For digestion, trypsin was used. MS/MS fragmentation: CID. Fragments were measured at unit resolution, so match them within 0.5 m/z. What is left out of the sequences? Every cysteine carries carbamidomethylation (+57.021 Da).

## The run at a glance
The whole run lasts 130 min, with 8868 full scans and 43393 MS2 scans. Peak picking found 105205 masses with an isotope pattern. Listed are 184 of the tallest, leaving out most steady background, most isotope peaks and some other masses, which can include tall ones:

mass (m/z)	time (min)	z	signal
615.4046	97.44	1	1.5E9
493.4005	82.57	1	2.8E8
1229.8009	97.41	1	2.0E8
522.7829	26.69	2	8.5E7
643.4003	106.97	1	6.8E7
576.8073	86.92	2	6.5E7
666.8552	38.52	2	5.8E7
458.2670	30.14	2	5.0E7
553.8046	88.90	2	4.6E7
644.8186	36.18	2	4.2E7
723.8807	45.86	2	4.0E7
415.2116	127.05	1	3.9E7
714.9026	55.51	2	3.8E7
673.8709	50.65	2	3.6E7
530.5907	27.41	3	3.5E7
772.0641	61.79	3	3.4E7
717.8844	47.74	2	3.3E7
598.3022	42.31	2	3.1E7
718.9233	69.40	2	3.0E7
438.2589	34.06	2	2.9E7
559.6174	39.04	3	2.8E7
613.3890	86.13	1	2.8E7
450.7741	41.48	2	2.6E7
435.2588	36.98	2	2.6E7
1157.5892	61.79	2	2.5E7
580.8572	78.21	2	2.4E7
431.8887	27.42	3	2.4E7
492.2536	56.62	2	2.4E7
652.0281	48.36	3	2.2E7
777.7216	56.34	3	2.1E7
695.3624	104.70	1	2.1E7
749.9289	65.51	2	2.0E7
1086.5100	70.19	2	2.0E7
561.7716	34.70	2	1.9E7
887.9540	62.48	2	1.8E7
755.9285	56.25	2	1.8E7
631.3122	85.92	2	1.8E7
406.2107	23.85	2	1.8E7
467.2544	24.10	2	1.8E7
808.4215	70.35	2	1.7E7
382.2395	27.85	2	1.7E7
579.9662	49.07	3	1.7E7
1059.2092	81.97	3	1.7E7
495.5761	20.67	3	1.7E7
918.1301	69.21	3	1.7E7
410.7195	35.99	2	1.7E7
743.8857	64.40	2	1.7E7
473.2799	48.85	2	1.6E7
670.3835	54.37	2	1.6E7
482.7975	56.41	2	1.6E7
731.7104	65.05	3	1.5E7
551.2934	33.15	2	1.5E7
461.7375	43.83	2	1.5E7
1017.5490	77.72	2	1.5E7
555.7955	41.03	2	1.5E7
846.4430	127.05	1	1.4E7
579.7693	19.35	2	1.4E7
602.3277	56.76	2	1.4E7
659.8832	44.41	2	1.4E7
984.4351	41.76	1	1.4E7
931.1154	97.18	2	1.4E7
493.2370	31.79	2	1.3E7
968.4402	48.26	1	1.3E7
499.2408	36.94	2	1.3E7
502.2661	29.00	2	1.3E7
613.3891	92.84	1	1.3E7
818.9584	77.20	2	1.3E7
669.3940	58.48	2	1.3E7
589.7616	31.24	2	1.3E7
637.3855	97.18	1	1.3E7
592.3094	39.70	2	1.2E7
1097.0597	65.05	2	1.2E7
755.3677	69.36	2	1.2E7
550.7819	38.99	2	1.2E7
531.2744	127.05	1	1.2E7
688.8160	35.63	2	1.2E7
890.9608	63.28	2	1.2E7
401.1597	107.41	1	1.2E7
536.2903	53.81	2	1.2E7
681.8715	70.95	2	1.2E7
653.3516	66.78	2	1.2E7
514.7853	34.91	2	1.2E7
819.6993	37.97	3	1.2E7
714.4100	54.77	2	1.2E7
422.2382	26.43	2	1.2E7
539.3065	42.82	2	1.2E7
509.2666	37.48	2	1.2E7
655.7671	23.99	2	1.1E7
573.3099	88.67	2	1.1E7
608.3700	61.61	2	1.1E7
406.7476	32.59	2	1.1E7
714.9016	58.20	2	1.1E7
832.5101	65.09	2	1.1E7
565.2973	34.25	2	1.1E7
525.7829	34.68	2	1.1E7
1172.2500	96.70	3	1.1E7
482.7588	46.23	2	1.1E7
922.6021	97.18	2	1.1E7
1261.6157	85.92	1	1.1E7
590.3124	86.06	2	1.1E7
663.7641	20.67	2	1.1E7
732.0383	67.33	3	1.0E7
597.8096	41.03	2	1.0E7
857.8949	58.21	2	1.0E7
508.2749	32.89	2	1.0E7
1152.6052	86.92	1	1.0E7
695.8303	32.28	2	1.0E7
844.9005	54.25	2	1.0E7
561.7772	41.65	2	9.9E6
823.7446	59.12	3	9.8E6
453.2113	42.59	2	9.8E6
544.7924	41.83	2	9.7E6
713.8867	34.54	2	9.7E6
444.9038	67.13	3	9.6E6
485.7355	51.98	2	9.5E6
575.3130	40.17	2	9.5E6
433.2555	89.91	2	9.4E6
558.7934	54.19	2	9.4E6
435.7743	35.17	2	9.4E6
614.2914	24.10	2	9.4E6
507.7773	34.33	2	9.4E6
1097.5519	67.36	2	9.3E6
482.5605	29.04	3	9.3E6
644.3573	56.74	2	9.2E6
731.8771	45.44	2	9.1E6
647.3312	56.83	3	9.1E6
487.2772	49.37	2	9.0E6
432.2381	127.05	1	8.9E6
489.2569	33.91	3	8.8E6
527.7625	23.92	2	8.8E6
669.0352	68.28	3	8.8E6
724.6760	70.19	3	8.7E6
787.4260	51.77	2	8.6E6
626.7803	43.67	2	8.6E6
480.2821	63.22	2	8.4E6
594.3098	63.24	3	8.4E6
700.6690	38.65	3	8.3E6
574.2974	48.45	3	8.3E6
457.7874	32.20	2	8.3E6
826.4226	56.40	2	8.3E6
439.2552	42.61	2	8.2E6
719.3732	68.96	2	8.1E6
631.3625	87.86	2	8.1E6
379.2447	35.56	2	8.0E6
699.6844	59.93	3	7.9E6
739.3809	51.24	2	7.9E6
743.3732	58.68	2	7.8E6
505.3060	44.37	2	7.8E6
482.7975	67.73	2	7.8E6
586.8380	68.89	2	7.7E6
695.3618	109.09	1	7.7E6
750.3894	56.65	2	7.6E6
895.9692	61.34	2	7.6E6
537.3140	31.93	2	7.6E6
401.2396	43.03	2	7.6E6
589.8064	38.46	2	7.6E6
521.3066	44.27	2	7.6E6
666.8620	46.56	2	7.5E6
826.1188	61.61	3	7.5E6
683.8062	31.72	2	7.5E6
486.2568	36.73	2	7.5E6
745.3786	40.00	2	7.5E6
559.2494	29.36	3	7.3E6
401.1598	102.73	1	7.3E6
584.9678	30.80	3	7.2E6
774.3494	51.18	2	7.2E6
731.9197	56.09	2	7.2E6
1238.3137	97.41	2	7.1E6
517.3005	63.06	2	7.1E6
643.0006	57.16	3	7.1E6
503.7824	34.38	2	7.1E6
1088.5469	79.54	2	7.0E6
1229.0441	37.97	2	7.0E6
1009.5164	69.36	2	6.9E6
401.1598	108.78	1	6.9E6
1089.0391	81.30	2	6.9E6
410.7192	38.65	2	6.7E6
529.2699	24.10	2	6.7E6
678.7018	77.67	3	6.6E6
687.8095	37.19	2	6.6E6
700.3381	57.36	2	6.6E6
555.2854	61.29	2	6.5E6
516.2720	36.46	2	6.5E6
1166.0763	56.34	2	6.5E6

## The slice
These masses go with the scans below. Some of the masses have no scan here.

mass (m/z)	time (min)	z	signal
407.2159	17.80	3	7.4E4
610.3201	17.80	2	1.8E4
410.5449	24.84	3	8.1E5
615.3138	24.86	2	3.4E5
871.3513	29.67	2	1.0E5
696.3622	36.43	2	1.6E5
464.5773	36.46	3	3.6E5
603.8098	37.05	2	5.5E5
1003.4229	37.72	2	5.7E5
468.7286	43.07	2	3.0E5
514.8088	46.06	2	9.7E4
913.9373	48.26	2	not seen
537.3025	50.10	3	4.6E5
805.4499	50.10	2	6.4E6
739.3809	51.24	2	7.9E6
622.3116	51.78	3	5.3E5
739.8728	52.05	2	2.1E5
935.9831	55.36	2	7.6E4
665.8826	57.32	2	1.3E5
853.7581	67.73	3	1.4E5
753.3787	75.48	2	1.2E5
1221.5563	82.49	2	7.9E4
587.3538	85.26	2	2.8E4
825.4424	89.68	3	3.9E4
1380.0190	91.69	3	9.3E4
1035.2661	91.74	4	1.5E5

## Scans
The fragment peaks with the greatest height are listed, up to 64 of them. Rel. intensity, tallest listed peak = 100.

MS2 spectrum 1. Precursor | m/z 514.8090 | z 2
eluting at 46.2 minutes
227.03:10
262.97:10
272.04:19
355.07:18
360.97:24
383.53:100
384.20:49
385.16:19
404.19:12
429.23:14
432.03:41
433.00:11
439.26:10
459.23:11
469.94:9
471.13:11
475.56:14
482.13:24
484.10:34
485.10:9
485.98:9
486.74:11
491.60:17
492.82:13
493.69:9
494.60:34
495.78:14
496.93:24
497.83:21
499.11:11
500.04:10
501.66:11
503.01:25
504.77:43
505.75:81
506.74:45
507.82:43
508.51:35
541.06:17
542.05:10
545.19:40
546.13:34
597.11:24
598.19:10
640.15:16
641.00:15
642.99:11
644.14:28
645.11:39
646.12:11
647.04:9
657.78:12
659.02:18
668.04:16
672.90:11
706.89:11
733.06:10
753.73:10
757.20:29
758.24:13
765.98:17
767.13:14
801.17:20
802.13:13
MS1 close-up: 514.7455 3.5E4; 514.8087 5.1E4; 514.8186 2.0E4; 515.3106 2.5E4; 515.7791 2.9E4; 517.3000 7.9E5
Call: no confident match

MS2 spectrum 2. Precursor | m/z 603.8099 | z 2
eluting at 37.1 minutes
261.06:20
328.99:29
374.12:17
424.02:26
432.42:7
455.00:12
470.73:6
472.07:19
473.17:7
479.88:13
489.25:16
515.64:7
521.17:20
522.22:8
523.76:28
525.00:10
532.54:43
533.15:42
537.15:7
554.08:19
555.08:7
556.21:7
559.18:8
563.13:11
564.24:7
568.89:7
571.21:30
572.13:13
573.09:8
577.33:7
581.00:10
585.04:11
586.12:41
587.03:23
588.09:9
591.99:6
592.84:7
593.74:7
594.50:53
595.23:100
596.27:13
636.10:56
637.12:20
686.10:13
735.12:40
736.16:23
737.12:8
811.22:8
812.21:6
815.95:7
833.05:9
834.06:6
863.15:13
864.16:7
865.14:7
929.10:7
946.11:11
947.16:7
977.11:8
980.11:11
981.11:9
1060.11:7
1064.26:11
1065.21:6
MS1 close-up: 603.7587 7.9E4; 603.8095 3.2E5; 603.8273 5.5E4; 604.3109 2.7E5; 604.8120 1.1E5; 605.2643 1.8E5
Call: AASNQVDFLNK
Estimated confidence: 99%
Marked peaks: 261.06 y2+, 374.12 y3+, 455.00 b5-NH3+, 472.07 b5+, 473.17 b5+ 13C, 489.25 y8++, 521.17 y4+, 522.22 y4+ 13C, 532.54 y9++, 554.08 b6-NH3+, 555.08 b6-NH3+ 13C, 571.21 b6+, 572.13 b6+ 13C, 594.50 parent-H2O++, 636.10 y5+, 637.12 y5+ 13C, 686.10 b7+, 735.12 y6+, 736.16 y6+ 13C, 833.05 b8+, 834.06 b8+ 13C, 863.15 y7+, 864.16 y7+ 13C, 1064.26 y9+, 1065.21 y9+ 13C

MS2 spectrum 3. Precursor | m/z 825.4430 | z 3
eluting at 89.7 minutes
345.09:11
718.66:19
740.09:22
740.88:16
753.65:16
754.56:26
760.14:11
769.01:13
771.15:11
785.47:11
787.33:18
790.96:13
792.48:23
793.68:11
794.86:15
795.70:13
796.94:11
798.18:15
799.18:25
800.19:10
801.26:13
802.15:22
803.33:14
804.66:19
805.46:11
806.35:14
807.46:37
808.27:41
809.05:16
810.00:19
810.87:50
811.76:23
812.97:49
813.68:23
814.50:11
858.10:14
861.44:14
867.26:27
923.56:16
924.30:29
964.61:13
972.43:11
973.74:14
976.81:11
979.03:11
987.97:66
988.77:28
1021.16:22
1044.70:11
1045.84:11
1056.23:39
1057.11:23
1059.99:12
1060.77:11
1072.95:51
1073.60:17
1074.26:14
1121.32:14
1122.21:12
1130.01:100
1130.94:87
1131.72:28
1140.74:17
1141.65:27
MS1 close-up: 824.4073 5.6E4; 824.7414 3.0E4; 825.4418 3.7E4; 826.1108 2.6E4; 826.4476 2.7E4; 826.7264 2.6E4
Call: SQNGIQLLLAAEQEAQHIVNAAR
Estimated confidence: 90%
Marked peaks: 754.56 y14++, 810.87 y15++, 924.30 y17++, 987.97 y18++, 1044.70 y19++, 1072.95 y20++, 1130.01 y21++

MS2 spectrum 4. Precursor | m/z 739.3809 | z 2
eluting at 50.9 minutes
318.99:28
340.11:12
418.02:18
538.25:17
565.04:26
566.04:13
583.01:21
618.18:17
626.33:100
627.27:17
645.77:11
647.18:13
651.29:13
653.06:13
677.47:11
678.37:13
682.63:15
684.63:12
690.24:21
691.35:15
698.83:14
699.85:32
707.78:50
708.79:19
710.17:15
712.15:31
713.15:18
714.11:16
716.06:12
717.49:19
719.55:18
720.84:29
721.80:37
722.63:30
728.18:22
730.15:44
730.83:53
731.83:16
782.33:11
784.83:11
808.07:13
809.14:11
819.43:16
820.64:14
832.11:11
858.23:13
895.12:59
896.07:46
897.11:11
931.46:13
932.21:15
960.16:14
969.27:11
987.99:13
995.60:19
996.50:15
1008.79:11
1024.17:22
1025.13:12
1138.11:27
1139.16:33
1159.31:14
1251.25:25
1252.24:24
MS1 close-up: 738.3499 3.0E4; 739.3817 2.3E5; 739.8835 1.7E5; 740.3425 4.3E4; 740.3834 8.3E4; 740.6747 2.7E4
Call: LLLNESNEFVGDK
Estimated confidence: 99%
Marked peaks: 318.99 y3+, 340.11 b3+, 418.02 y4+, 565.04 y5+ or b5-H2O+, 583.01 b5+, 626.33 y11++, 653.06 b6-NH3+, 682.63 y12++, 730.15 parent-H2O++, 808.07 y7+, 895.12 y8+, 1024.17 y9+, 1025.13 y9+ 13C, 1138.11 y10+, 1159.31 b10+, 1251.25 y11+, 1252.24 y11+ 13C

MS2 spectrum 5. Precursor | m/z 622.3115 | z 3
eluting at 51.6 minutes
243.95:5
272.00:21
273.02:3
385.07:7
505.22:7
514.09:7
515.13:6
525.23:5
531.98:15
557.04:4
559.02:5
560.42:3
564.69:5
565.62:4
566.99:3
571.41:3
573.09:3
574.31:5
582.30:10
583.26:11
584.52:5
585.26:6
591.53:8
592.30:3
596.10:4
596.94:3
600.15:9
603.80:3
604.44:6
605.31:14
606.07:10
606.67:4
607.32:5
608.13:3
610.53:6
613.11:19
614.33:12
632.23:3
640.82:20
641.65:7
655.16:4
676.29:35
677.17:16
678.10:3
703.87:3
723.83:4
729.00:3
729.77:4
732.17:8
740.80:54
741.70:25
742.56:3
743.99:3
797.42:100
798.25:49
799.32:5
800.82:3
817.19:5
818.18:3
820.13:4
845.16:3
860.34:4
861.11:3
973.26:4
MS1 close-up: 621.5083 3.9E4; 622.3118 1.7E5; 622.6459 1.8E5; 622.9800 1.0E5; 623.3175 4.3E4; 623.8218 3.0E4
Call: DGVLEADRPEQGFYIR
Estimated confidence: 90%
Marked peaks: 272.00 b3+, 385.07 b4+, 505.22 y8++, 514.09 b5+, 531.98 y13+++, 583.26 y9++, 585.26 b6+, 640.82 y10++, 655.16 y5+, 676.29 y11++, 740.80 y12++, 797.42 y13++

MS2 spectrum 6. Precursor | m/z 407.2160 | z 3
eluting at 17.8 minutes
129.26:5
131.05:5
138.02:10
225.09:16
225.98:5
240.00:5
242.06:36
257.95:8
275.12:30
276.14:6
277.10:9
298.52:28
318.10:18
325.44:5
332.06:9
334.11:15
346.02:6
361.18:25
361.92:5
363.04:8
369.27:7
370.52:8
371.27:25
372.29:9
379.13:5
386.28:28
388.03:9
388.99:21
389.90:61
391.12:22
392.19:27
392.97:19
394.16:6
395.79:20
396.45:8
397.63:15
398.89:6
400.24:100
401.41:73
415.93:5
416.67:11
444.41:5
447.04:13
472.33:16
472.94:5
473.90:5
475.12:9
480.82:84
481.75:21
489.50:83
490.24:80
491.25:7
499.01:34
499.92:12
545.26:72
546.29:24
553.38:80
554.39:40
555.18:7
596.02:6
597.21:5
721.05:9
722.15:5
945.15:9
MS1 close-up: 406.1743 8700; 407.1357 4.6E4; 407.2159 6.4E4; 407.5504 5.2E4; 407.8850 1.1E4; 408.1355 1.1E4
Call: LQEQPAYDKK
Estimated confidence: 98%
Marked peaks: 138.02 y2++, 225.09 b2-NH3+, 242.06 b2+, 275.12 y2+, 277.10 y4++, 298.52 b5++, 334.11 b6++, 361.18 y6++, 371.27 b3+, 372.29 b3+ 13C, 389.90 y3+, 489.50 y8++, 499.01 b4+, 499.92 b4+ 13C, 553.38 y4+, 554.39 y4+ 13C

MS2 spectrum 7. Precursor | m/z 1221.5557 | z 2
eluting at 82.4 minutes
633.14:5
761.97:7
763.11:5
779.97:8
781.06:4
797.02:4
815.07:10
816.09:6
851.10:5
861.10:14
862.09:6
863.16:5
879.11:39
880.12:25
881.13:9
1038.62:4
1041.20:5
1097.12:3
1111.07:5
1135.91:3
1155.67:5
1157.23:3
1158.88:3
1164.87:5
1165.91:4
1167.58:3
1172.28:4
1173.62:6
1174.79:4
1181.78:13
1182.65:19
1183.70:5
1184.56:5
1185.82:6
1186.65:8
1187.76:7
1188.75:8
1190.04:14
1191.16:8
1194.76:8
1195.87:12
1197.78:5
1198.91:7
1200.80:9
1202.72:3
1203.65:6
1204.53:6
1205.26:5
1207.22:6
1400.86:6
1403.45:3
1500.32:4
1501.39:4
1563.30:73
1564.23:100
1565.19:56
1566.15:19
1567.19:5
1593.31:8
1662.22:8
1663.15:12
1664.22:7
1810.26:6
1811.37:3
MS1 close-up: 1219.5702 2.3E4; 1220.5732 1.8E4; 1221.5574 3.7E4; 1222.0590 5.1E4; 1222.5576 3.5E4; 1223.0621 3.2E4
Call: no reliable match

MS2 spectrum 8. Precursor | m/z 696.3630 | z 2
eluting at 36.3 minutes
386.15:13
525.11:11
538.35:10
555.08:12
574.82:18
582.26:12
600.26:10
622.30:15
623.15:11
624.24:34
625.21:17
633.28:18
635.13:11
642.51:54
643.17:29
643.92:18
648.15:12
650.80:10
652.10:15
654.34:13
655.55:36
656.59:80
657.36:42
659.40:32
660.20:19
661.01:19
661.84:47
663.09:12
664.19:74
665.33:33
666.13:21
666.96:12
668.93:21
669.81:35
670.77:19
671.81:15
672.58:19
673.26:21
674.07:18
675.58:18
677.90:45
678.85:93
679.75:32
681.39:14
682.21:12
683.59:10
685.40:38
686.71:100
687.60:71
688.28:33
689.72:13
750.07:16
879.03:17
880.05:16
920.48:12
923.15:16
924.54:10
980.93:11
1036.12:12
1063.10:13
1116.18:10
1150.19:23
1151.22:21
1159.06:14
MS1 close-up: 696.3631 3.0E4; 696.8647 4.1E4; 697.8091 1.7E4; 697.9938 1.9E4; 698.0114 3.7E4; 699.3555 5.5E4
Call: KLSAIESWENSK
Estimated confidence: 90%
Marked peaks: 642.51 b6+

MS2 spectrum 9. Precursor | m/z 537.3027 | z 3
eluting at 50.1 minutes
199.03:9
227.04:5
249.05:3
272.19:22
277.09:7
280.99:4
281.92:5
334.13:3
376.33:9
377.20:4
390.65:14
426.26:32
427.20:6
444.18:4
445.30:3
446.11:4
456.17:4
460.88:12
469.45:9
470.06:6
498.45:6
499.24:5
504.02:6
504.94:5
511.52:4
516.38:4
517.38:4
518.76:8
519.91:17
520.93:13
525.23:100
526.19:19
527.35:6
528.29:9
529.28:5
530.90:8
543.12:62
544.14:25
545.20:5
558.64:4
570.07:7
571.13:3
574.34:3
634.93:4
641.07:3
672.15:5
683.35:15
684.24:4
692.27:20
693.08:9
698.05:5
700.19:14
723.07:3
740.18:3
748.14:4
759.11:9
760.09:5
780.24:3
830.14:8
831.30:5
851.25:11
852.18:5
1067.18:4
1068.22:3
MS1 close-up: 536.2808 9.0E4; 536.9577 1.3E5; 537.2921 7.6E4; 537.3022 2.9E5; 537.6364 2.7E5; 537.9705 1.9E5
Call: LIGATNPLASEPGTIR
Estimated confidence: 50%
Alternatives: IIGATNPLASEPGTIR, 50%
The I/L forms fit the peaks equally well.
Marked peaks, taking the likeliest candidate: 199.03 a2+, 227.04 b2+, 272.19 y5++, 390.65 b8++, 426.26 b9++, 446.11 y4+, 456.17 b5+, 469.45 b10++, 525.23 b11-H2O++, 543.12 y5+, 544.14 y5+ 13C, 570.07 b6+, 571.13 b6+ 13C, 672.15 y6+, 683.35 y14-H2O++, 692.27 y14++, 759.11 y7+, 760.09 y7+ 13C, 780.24 b8+, 830.14 y8+, 831.30 y8+ 13C, 851.25 b9+, 852.18 b9+ 13C

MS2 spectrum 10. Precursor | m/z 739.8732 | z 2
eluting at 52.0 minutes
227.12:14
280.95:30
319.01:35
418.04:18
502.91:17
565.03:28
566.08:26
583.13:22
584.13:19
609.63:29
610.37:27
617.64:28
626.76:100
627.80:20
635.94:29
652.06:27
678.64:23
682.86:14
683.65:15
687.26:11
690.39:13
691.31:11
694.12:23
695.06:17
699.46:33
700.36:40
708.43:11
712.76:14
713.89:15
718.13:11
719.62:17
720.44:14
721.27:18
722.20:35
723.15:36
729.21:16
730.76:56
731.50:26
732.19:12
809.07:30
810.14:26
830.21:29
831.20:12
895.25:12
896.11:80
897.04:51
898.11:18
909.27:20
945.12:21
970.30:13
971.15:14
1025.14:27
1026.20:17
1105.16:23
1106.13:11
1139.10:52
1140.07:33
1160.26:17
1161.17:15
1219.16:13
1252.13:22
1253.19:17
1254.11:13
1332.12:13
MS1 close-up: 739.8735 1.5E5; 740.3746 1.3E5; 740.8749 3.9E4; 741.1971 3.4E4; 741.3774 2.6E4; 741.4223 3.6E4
Against scan 4, this peptide measures about 0.98 Da heavier. Recurring here: scan 4's b5+, y3+, y4+ and y11++.
Call: LLLNESN[Deamidated]EFVGDK
Estimated confidence: 90%
Marked peaks: 319.01 y3+, 418.04 y4+, 565.03 y5+, 583.13 b5+, 626.76 y11++, 652.06 b6-H2O+, 694.12 y6+, 730.76 parent-H2O++, 809.07 y7+, 896.11 y8+, 897.04 y8+ 13C, 1025.14 y9+, 1026.20 y9+ 13C, 1139.10 y10+, 1140.07 y10+ 13C, 1160.26 b10+, 1161.17 b10+ 13C

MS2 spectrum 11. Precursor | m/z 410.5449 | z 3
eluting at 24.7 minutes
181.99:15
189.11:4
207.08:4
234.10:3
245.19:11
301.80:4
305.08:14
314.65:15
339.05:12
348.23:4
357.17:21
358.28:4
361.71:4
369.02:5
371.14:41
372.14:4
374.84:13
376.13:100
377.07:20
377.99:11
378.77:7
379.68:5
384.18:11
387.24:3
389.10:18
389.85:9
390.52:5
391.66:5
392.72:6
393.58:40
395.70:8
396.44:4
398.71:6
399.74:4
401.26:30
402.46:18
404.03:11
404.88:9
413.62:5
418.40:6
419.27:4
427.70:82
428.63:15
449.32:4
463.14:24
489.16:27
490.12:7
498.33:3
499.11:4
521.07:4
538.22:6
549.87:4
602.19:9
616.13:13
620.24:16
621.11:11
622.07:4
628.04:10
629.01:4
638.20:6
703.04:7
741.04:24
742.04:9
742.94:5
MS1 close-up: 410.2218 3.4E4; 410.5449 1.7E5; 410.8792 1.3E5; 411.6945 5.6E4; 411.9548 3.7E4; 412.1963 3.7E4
Call: VHDEM[Oxidation]LLAASK
Estimated confidence: 98%
Marked peaks: 234.10 y2+, 245.19 y5++, 301.80 y6++, 305.08 y3+, 314.65 b5++, 371.14 b6++, 376.13 y4+, 377.07 y4+ 13C, 427.70 b7++, 463.14 b8++ or b4-H2O+, 489.16 y5+, 490.12 y5+ 13C, 602.19 y6+, 628.04 b5+, 629.01 b5+ 13C, 741.04 b6+, 742.04 b6+ 13C

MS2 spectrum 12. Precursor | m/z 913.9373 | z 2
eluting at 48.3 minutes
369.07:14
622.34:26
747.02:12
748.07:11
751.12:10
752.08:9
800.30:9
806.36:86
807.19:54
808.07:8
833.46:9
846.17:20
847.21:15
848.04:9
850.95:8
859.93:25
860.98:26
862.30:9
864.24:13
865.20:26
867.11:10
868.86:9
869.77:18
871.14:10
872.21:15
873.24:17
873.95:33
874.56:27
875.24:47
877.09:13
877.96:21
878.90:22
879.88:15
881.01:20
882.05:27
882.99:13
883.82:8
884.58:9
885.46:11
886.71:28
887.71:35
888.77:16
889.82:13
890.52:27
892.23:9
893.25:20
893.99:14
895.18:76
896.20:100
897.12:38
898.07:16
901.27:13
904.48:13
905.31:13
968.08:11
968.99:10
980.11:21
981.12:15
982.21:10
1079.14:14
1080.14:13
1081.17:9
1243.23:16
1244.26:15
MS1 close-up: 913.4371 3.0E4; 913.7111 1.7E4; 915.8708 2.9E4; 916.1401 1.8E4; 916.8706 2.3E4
Call: no confident match

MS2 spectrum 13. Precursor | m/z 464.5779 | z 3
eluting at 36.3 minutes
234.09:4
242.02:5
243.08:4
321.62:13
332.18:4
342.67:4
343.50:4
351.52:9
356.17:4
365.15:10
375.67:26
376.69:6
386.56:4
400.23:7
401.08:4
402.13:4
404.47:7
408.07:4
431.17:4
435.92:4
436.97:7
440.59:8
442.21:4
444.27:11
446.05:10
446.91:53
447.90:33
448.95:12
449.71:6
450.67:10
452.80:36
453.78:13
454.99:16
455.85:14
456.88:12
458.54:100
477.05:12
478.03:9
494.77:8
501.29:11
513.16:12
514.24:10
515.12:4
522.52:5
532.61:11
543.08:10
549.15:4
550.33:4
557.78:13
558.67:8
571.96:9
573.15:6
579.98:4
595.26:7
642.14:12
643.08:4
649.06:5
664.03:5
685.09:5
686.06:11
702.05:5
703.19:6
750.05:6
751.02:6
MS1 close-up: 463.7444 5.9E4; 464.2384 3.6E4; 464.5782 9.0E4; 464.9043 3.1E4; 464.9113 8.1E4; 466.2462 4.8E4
Call: KLSAIESWENSK
Estimated confidence: 99%
Marked peaks: 234.09 y2+, 242.02 b2+, 321.62 b6++, 365.15 b7++, 375.67 y6++, 400.23 b4+, 477.05 y4+, 513.16 b5+, 532.61 y9++, 642.14 b6+, 643.08 b6+ 13C

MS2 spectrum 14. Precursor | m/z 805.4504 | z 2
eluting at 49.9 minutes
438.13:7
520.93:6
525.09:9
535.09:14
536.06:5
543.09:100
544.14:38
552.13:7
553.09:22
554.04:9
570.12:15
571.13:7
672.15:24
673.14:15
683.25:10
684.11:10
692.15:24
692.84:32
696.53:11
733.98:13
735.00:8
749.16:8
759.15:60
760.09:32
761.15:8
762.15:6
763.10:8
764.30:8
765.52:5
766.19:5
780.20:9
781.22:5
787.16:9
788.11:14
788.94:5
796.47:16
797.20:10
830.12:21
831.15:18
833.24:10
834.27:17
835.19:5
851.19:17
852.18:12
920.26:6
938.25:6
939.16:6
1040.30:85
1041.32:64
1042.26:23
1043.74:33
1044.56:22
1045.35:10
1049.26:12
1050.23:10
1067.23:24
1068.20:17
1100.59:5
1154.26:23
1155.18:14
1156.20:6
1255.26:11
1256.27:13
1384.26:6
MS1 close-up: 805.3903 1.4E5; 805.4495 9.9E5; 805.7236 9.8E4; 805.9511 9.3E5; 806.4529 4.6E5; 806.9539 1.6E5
Call: LIGATNPLASEPGTIR
Estimated confidence: 50%
Alternatives: IIGATNPLASEPGTIR, 50%
The I/L forms fit the peaks equally well.
Marked peaks, taking the likeliest candidate: 438.13 b5-H2O+, 525.09 y5-H2O+, 543.09 y5+, 544.14 y5+ 13C, 552.13 b6-H2O+, 553.09 b6-NH3+, 554.04 b6-NH3+ 13C, 570.12 b6+, 571.13 b6+ 13C, 672.15 y6+, 692.15 y14++, 759.15 y7+, 760.09 y7+ 13C, 763.10 b8-NH3+, 780.20 b8+, 781.22 b8+ 13C, 796.47 parent-H2O++, 830.12 y8+, 833.24 b9-H2O+, 834.27 b9-NH3+, 835.19 b9-NH3+ 13C, 851.19 b9+, 920.26 b10-H2O+, 938.25 b10+, 1040.30 y10+, 1041.32 y10+ 13C, 1049.26 b11-H2O+, 1067.23 b11+, 1068.20 b11+ 13C, 1154.26 y11+, 1155.18 y11+ 13C

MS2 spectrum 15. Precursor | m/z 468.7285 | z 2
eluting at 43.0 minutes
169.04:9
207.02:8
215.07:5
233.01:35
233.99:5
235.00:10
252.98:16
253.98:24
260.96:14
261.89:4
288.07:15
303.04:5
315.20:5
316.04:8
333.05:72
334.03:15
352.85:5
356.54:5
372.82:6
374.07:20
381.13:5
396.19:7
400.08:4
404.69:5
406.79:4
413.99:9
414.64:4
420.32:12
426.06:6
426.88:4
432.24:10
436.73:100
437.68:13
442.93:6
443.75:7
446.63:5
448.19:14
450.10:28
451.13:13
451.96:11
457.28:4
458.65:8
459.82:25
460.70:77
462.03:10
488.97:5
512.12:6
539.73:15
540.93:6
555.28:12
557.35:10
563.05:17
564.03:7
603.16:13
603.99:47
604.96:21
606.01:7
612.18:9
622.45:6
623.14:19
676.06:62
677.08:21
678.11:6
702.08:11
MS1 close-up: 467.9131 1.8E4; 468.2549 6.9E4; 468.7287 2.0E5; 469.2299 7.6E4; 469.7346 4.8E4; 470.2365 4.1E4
Call: M[Oxidation]ILDDWK
Estimated confidence: 45%
Alternatives: anything else, 55%
Marked peaks: 233.01 a2+, 260.96 b2+, 316.04 y2-NH3+, 333.05 y2+, 374.07 b3+, 448.19 y3+, 459.82 parent-H2O++, 460.70 parent-NH3++, 488.97 b4+, 563.05 y4+, 564.03 y4+ 13C, 603.99 b5+, 604.96 b5+ 13C, 676.06 y5+, 677.08 y5+ 13C

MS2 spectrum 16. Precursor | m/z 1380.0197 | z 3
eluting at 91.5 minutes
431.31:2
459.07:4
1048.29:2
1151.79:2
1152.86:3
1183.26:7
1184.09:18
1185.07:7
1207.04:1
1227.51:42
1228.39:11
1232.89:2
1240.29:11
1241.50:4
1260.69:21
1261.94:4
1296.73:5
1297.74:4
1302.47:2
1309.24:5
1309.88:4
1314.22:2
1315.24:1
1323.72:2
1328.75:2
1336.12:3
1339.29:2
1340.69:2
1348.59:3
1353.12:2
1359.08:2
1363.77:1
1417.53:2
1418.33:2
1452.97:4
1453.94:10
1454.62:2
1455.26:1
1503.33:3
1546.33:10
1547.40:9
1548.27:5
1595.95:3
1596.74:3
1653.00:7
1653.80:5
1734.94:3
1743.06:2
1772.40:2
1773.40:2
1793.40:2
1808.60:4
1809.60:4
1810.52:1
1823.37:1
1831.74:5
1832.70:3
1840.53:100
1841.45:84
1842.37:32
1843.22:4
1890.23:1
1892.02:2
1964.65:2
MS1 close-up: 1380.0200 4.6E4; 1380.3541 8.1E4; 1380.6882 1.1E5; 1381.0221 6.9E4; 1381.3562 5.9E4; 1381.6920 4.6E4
Call: VIFVPDYNVSVAELLIPASELSQHISTAGM[Oxidation]EASGTSNM[Oxidation]K
Estimated confidence: 35%
Alternatives: anything else, 65%
Marked peaks: 459.07 b4+, 1183.26 y23++, 1227.51 y35+++, 1240.29 y24++, 1260.69 y36+++, 1296.73 y25++, 1309.24 y37+++, 1359.08 b25-H2O++, 1417.53 y27++, 1453.94 b27-NH3++, 1546.33 y30++, 1595.95 y31++, 1653.00 y32++, 1840.53 y35++

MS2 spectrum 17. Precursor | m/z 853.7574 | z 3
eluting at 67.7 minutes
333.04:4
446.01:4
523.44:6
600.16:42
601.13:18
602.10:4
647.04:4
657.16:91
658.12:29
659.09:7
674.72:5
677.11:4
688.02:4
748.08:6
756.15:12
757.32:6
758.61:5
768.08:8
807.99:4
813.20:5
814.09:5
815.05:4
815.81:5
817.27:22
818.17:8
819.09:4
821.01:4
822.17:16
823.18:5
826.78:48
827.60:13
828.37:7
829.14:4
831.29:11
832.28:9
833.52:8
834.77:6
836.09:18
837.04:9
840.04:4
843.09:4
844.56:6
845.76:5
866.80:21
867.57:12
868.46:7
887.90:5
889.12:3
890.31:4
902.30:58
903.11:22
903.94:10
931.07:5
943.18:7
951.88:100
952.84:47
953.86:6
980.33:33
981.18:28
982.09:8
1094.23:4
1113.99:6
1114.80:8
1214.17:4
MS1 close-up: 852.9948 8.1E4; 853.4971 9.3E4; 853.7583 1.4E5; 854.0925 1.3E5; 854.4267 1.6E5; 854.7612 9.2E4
Call: APSM[Oxidation]PFTPGM[Oxidation]EAVGEVVAVGPGLTGR
Estimated confidence: 85%
Alternatives: anything else, 15%
Marked peaks: 333.04 y3+, 446.01 y4+, 600.16 y6+, 601.13 y6+ 13C, 647.04 b6+, 657.16 y7+, 658.12 y7+ 13C, 674.72 b13++, 748.08 b7+, 756.15 y8+ or y16++, 768.08 b15++, 817.27 b16++ or a8+, 866.80 b17++, 902.30 b9+ or b18++, 951.88 b19++, 980.33 b20++, 1113.99 b23++

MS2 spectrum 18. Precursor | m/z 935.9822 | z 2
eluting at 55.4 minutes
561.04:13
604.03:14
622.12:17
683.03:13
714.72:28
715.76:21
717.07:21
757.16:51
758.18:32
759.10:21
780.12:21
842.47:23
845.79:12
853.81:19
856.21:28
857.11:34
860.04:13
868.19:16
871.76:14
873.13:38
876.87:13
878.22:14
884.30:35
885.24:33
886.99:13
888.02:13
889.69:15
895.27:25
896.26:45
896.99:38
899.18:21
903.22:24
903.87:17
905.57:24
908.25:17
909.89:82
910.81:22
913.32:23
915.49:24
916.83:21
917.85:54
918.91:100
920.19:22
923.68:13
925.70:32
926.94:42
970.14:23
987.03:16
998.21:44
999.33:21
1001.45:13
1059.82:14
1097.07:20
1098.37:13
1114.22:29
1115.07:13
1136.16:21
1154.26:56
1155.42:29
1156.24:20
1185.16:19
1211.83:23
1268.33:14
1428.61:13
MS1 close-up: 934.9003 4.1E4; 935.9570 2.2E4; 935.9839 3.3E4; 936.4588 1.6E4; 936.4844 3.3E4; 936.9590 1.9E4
Call: M[Oxidation]VNNEIGVIQPVDEIGK
Estimated confidence: 35%
Alternatives: anything else, 65%
Marked peaks: 561.04 y5+, 604.03 b5+, 717.07 b6+, 757.16 y7+, 758.18 y7+ 13C, 856.21 b8-NH3+, 868.19 y8-NH3+, 873.13 b8+, 885.24 y8+, 926.94 parent-H2O++, 998.21 y9+, 999.33 y9+ 13C, 1114.22 b10+, 1115.07 b10+ 13C, 1154.26 y11+, 1155.42 y11+ 13C

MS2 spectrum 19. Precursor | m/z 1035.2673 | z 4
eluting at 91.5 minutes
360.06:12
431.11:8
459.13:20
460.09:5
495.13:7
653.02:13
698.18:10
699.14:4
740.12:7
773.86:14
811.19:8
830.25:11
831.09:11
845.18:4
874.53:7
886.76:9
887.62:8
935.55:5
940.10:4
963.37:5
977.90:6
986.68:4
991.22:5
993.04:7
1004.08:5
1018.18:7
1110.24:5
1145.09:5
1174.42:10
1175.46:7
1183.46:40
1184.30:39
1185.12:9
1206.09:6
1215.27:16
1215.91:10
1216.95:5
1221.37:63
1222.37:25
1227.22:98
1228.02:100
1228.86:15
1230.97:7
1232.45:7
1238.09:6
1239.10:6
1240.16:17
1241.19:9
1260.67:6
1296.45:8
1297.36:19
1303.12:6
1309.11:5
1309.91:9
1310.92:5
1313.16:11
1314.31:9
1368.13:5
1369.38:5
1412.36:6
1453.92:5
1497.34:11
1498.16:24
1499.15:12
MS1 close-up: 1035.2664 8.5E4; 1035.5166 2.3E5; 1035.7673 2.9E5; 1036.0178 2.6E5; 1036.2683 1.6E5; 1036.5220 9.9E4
Call: VIFVPDYNVSVAELLIPASELSQHISTAGM[Oxidation]EASGTSNM[Oxidation]K
Estimated confidence: 40%
Alternatives: anything else, 60%
Marked peaks: 360.06 b3+, 459.13 b4+, 460.09 b4+ 13C, 495.13 y4+, 653.02 y6+, 740.12 y7+, 773.86 b14++, 811.19 y8+, 991.22 y19++, 1174.42 y23-H2O++, 1183.46 y23++, 1215.27 y12+, 1221.37 y35-H2O+++, 1227.22 y35+++, 1230.97 y24-H2O++, 1240.16 y24++, 1296.45 y25++, 1368.13 b25++, 1498.16 b28++

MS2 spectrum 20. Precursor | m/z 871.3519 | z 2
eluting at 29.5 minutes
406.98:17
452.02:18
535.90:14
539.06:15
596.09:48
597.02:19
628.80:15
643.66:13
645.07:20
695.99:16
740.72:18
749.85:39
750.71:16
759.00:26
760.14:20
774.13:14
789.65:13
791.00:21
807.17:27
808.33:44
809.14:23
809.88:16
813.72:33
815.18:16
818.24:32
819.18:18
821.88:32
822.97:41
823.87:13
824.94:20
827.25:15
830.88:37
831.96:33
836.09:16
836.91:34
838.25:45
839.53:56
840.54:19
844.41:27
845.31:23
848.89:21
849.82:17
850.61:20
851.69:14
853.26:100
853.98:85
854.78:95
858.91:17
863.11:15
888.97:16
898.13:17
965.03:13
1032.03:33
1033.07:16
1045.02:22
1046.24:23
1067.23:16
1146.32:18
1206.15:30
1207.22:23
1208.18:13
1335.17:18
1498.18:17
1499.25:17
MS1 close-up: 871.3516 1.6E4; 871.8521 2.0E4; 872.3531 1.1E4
Call: NEYESSGSEYGSGYGR
Estimated confidence: 99%
Marked peaks: 406.98 b3+, 452.02 y4+, 535.90 b4+, 539.06 y5+, 596.09 y6+, 597.02 y6+ 13C, 749.85 y14++ or b7-NH3+, 759.00 y7+, 836.09 b8-H2O+, 853.98 b8+, 965.03 b9-H2O+, 1032.03 y10+, 1033.07 y10+ 13C, 1146.32 b10+, 1206.15 y12+, 1207.22 y12+ 13C, 1335.17 y13+, 1498.18 y14+, 1499.25 y14+ 13C

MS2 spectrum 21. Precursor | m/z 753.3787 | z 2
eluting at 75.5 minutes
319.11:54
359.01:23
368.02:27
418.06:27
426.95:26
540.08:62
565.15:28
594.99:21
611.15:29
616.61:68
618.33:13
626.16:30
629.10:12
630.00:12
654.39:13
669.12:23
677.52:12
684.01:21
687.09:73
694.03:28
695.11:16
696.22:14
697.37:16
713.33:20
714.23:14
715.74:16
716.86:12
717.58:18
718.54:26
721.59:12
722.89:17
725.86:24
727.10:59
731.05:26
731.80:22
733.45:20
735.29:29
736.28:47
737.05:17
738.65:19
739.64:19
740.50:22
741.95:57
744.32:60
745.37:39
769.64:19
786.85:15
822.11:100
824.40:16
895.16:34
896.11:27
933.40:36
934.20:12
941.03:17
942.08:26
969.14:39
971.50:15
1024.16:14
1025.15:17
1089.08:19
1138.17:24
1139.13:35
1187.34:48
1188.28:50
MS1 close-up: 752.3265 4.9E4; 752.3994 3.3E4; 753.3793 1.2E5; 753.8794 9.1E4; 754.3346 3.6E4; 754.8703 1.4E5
Against scan 4, this peptide measures about 28.00 Da heavier. Recurring here: that scan's y3+, y4+, y8+, y9+, y10+ and y11++. Shifted by that mass: that scan's b3+ to 368.02, b5+ to 611.15, b10+ to 1187.34.
Call: [Formyl]-LLLNESNEFVGDK
Estimated confidence: 85%
Alternatives: anything else, 15%
Marked peaks: 319.11 y3+, 368.02 b3+, 418.06 y4+, 565.15 y5+, 611.15 b5+, 626.16 y11++, 694.03 y6+, 695.11 y6+ 13C, 744.32 parent-H2O++, 895.16 y8+, 1024.16 y9+, 1138.17 y10+, 1187.34 b10+

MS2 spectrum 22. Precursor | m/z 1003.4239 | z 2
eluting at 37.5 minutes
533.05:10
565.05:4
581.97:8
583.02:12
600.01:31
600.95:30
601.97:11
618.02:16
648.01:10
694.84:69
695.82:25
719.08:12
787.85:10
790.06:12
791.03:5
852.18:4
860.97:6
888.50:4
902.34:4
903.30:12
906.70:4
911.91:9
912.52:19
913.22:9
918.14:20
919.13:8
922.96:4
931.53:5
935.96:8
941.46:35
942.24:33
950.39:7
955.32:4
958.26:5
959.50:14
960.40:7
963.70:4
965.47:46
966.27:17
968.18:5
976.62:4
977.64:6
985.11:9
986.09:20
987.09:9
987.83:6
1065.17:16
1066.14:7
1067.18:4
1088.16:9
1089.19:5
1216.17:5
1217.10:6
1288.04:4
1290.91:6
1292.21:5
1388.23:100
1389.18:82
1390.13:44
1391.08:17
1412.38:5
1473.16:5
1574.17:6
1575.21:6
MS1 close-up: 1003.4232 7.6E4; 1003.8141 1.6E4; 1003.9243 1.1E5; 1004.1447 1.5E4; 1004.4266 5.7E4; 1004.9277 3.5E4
Call: SNTEGEPPEFGAAADGDADR
Estimated confidence: 99%
Marked peaks: 533.05 y5+, 600.01 b6-H2O+, 618.02 b6+, 648.01 y6+, 694.84 y14++, 719.08 y7+, 787.85 y16++, 790.06 y8+, 791.03 y8+ 13C, 852.18 y17++, 913.22 a9+, 918.14 y10+, 919.13 y10+ 13C, 1065.17 y11+, 1066.14 y11+ 13C, 1088.16 b10+, 1089.19 b10+ 13C, 1216.17 b12+, 1388.23 y14+, 1389.18 y14+ 13C

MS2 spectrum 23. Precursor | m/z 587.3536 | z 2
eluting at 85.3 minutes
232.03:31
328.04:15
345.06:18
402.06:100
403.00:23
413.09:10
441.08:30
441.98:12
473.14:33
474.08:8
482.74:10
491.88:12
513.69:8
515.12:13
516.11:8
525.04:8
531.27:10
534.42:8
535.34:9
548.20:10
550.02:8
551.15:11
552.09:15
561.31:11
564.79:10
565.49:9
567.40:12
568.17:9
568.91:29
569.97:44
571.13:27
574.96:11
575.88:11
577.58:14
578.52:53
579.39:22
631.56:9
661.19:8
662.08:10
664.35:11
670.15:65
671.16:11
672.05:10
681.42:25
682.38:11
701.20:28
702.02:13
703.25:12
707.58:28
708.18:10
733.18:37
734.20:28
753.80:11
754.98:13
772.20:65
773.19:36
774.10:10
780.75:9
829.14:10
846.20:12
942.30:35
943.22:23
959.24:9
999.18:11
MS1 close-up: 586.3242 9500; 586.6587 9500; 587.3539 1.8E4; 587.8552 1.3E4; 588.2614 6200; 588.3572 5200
Call: DVLLFLAGIGR
Estimated confidence: 99%
Marked peaks: 232.03 y2+, 328.04 b3+, 345.06 y3+, 402.06 y4+, 403.00 y4+ 13C, 413.09 a4+, 441.08 b4+, 441.98 b4+ 13C, 473.14 y5+, 474.08 y5+ 13C, 578.52 parent-H2O++, 701.20 b6+, 702.02 b6+ 13C, 733.18 y7+, 772.20 b7+, 773.19 b7+ 13C, 846.20 y8+, 942.30 b9+, 943.22 b9+ 13C

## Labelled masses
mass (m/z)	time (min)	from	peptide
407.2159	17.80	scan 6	LQEQPAYDKK
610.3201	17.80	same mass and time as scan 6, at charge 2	LQEQPAYDKK
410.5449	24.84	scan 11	VHDEM[Oxidation]LLAASK
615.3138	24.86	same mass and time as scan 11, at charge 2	VHDEM[Oxidation]LLAASK
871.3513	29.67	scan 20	NEYESSGSEYGSGYGR
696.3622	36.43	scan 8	KLSAIESWENSK
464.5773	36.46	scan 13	KLSAIESWENSK
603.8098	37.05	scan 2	AASNQVDFLNK
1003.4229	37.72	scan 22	SNTEGEPPEFGAAADGDADR
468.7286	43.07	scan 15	M[Oxidation]ILDDWK (only a guess)
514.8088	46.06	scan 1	unknown
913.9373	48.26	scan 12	unknown
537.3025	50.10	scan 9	LIGATNPLASEPGTIR (I or L uncertain)
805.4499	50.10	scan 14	LIGATNPLASEPGTIR (I or L uncertain)
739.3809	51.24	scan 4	LLLNESNEFVGDK
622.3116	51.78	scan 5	DGVLEADRPEQGFYIR
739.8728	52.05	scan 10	LLLNESN[Deamidated]EFVGDK
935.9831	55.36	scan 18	M[Oxidation]VNNEIGVIQPVDEIGK (only a guess)
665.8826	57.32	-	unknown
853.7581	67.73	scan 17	APSM[Oxidation]PFTPGM[Oxidation]EAVGEVVAVGPGLTGR
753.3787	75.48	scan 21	[Formyl]-LLLNESNEFVGDK
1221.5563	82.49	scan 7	unknown
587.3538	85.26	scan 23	DVLLFLAGIGR
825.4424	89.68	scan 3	SQNGIQLLLAAEQEAQHIVNAAR
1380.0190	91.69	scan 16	VIFVPDYNVSVAELLIPASELSQHISTAGM[Oxidation]EASGTSNM[Oxidation]K (only a guess)
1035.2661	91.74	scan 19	VIFVPDYNVSVAELLIPASELSQHISTAGM[Oxidation]EASGTSNM[Oxidation]K (only a guess)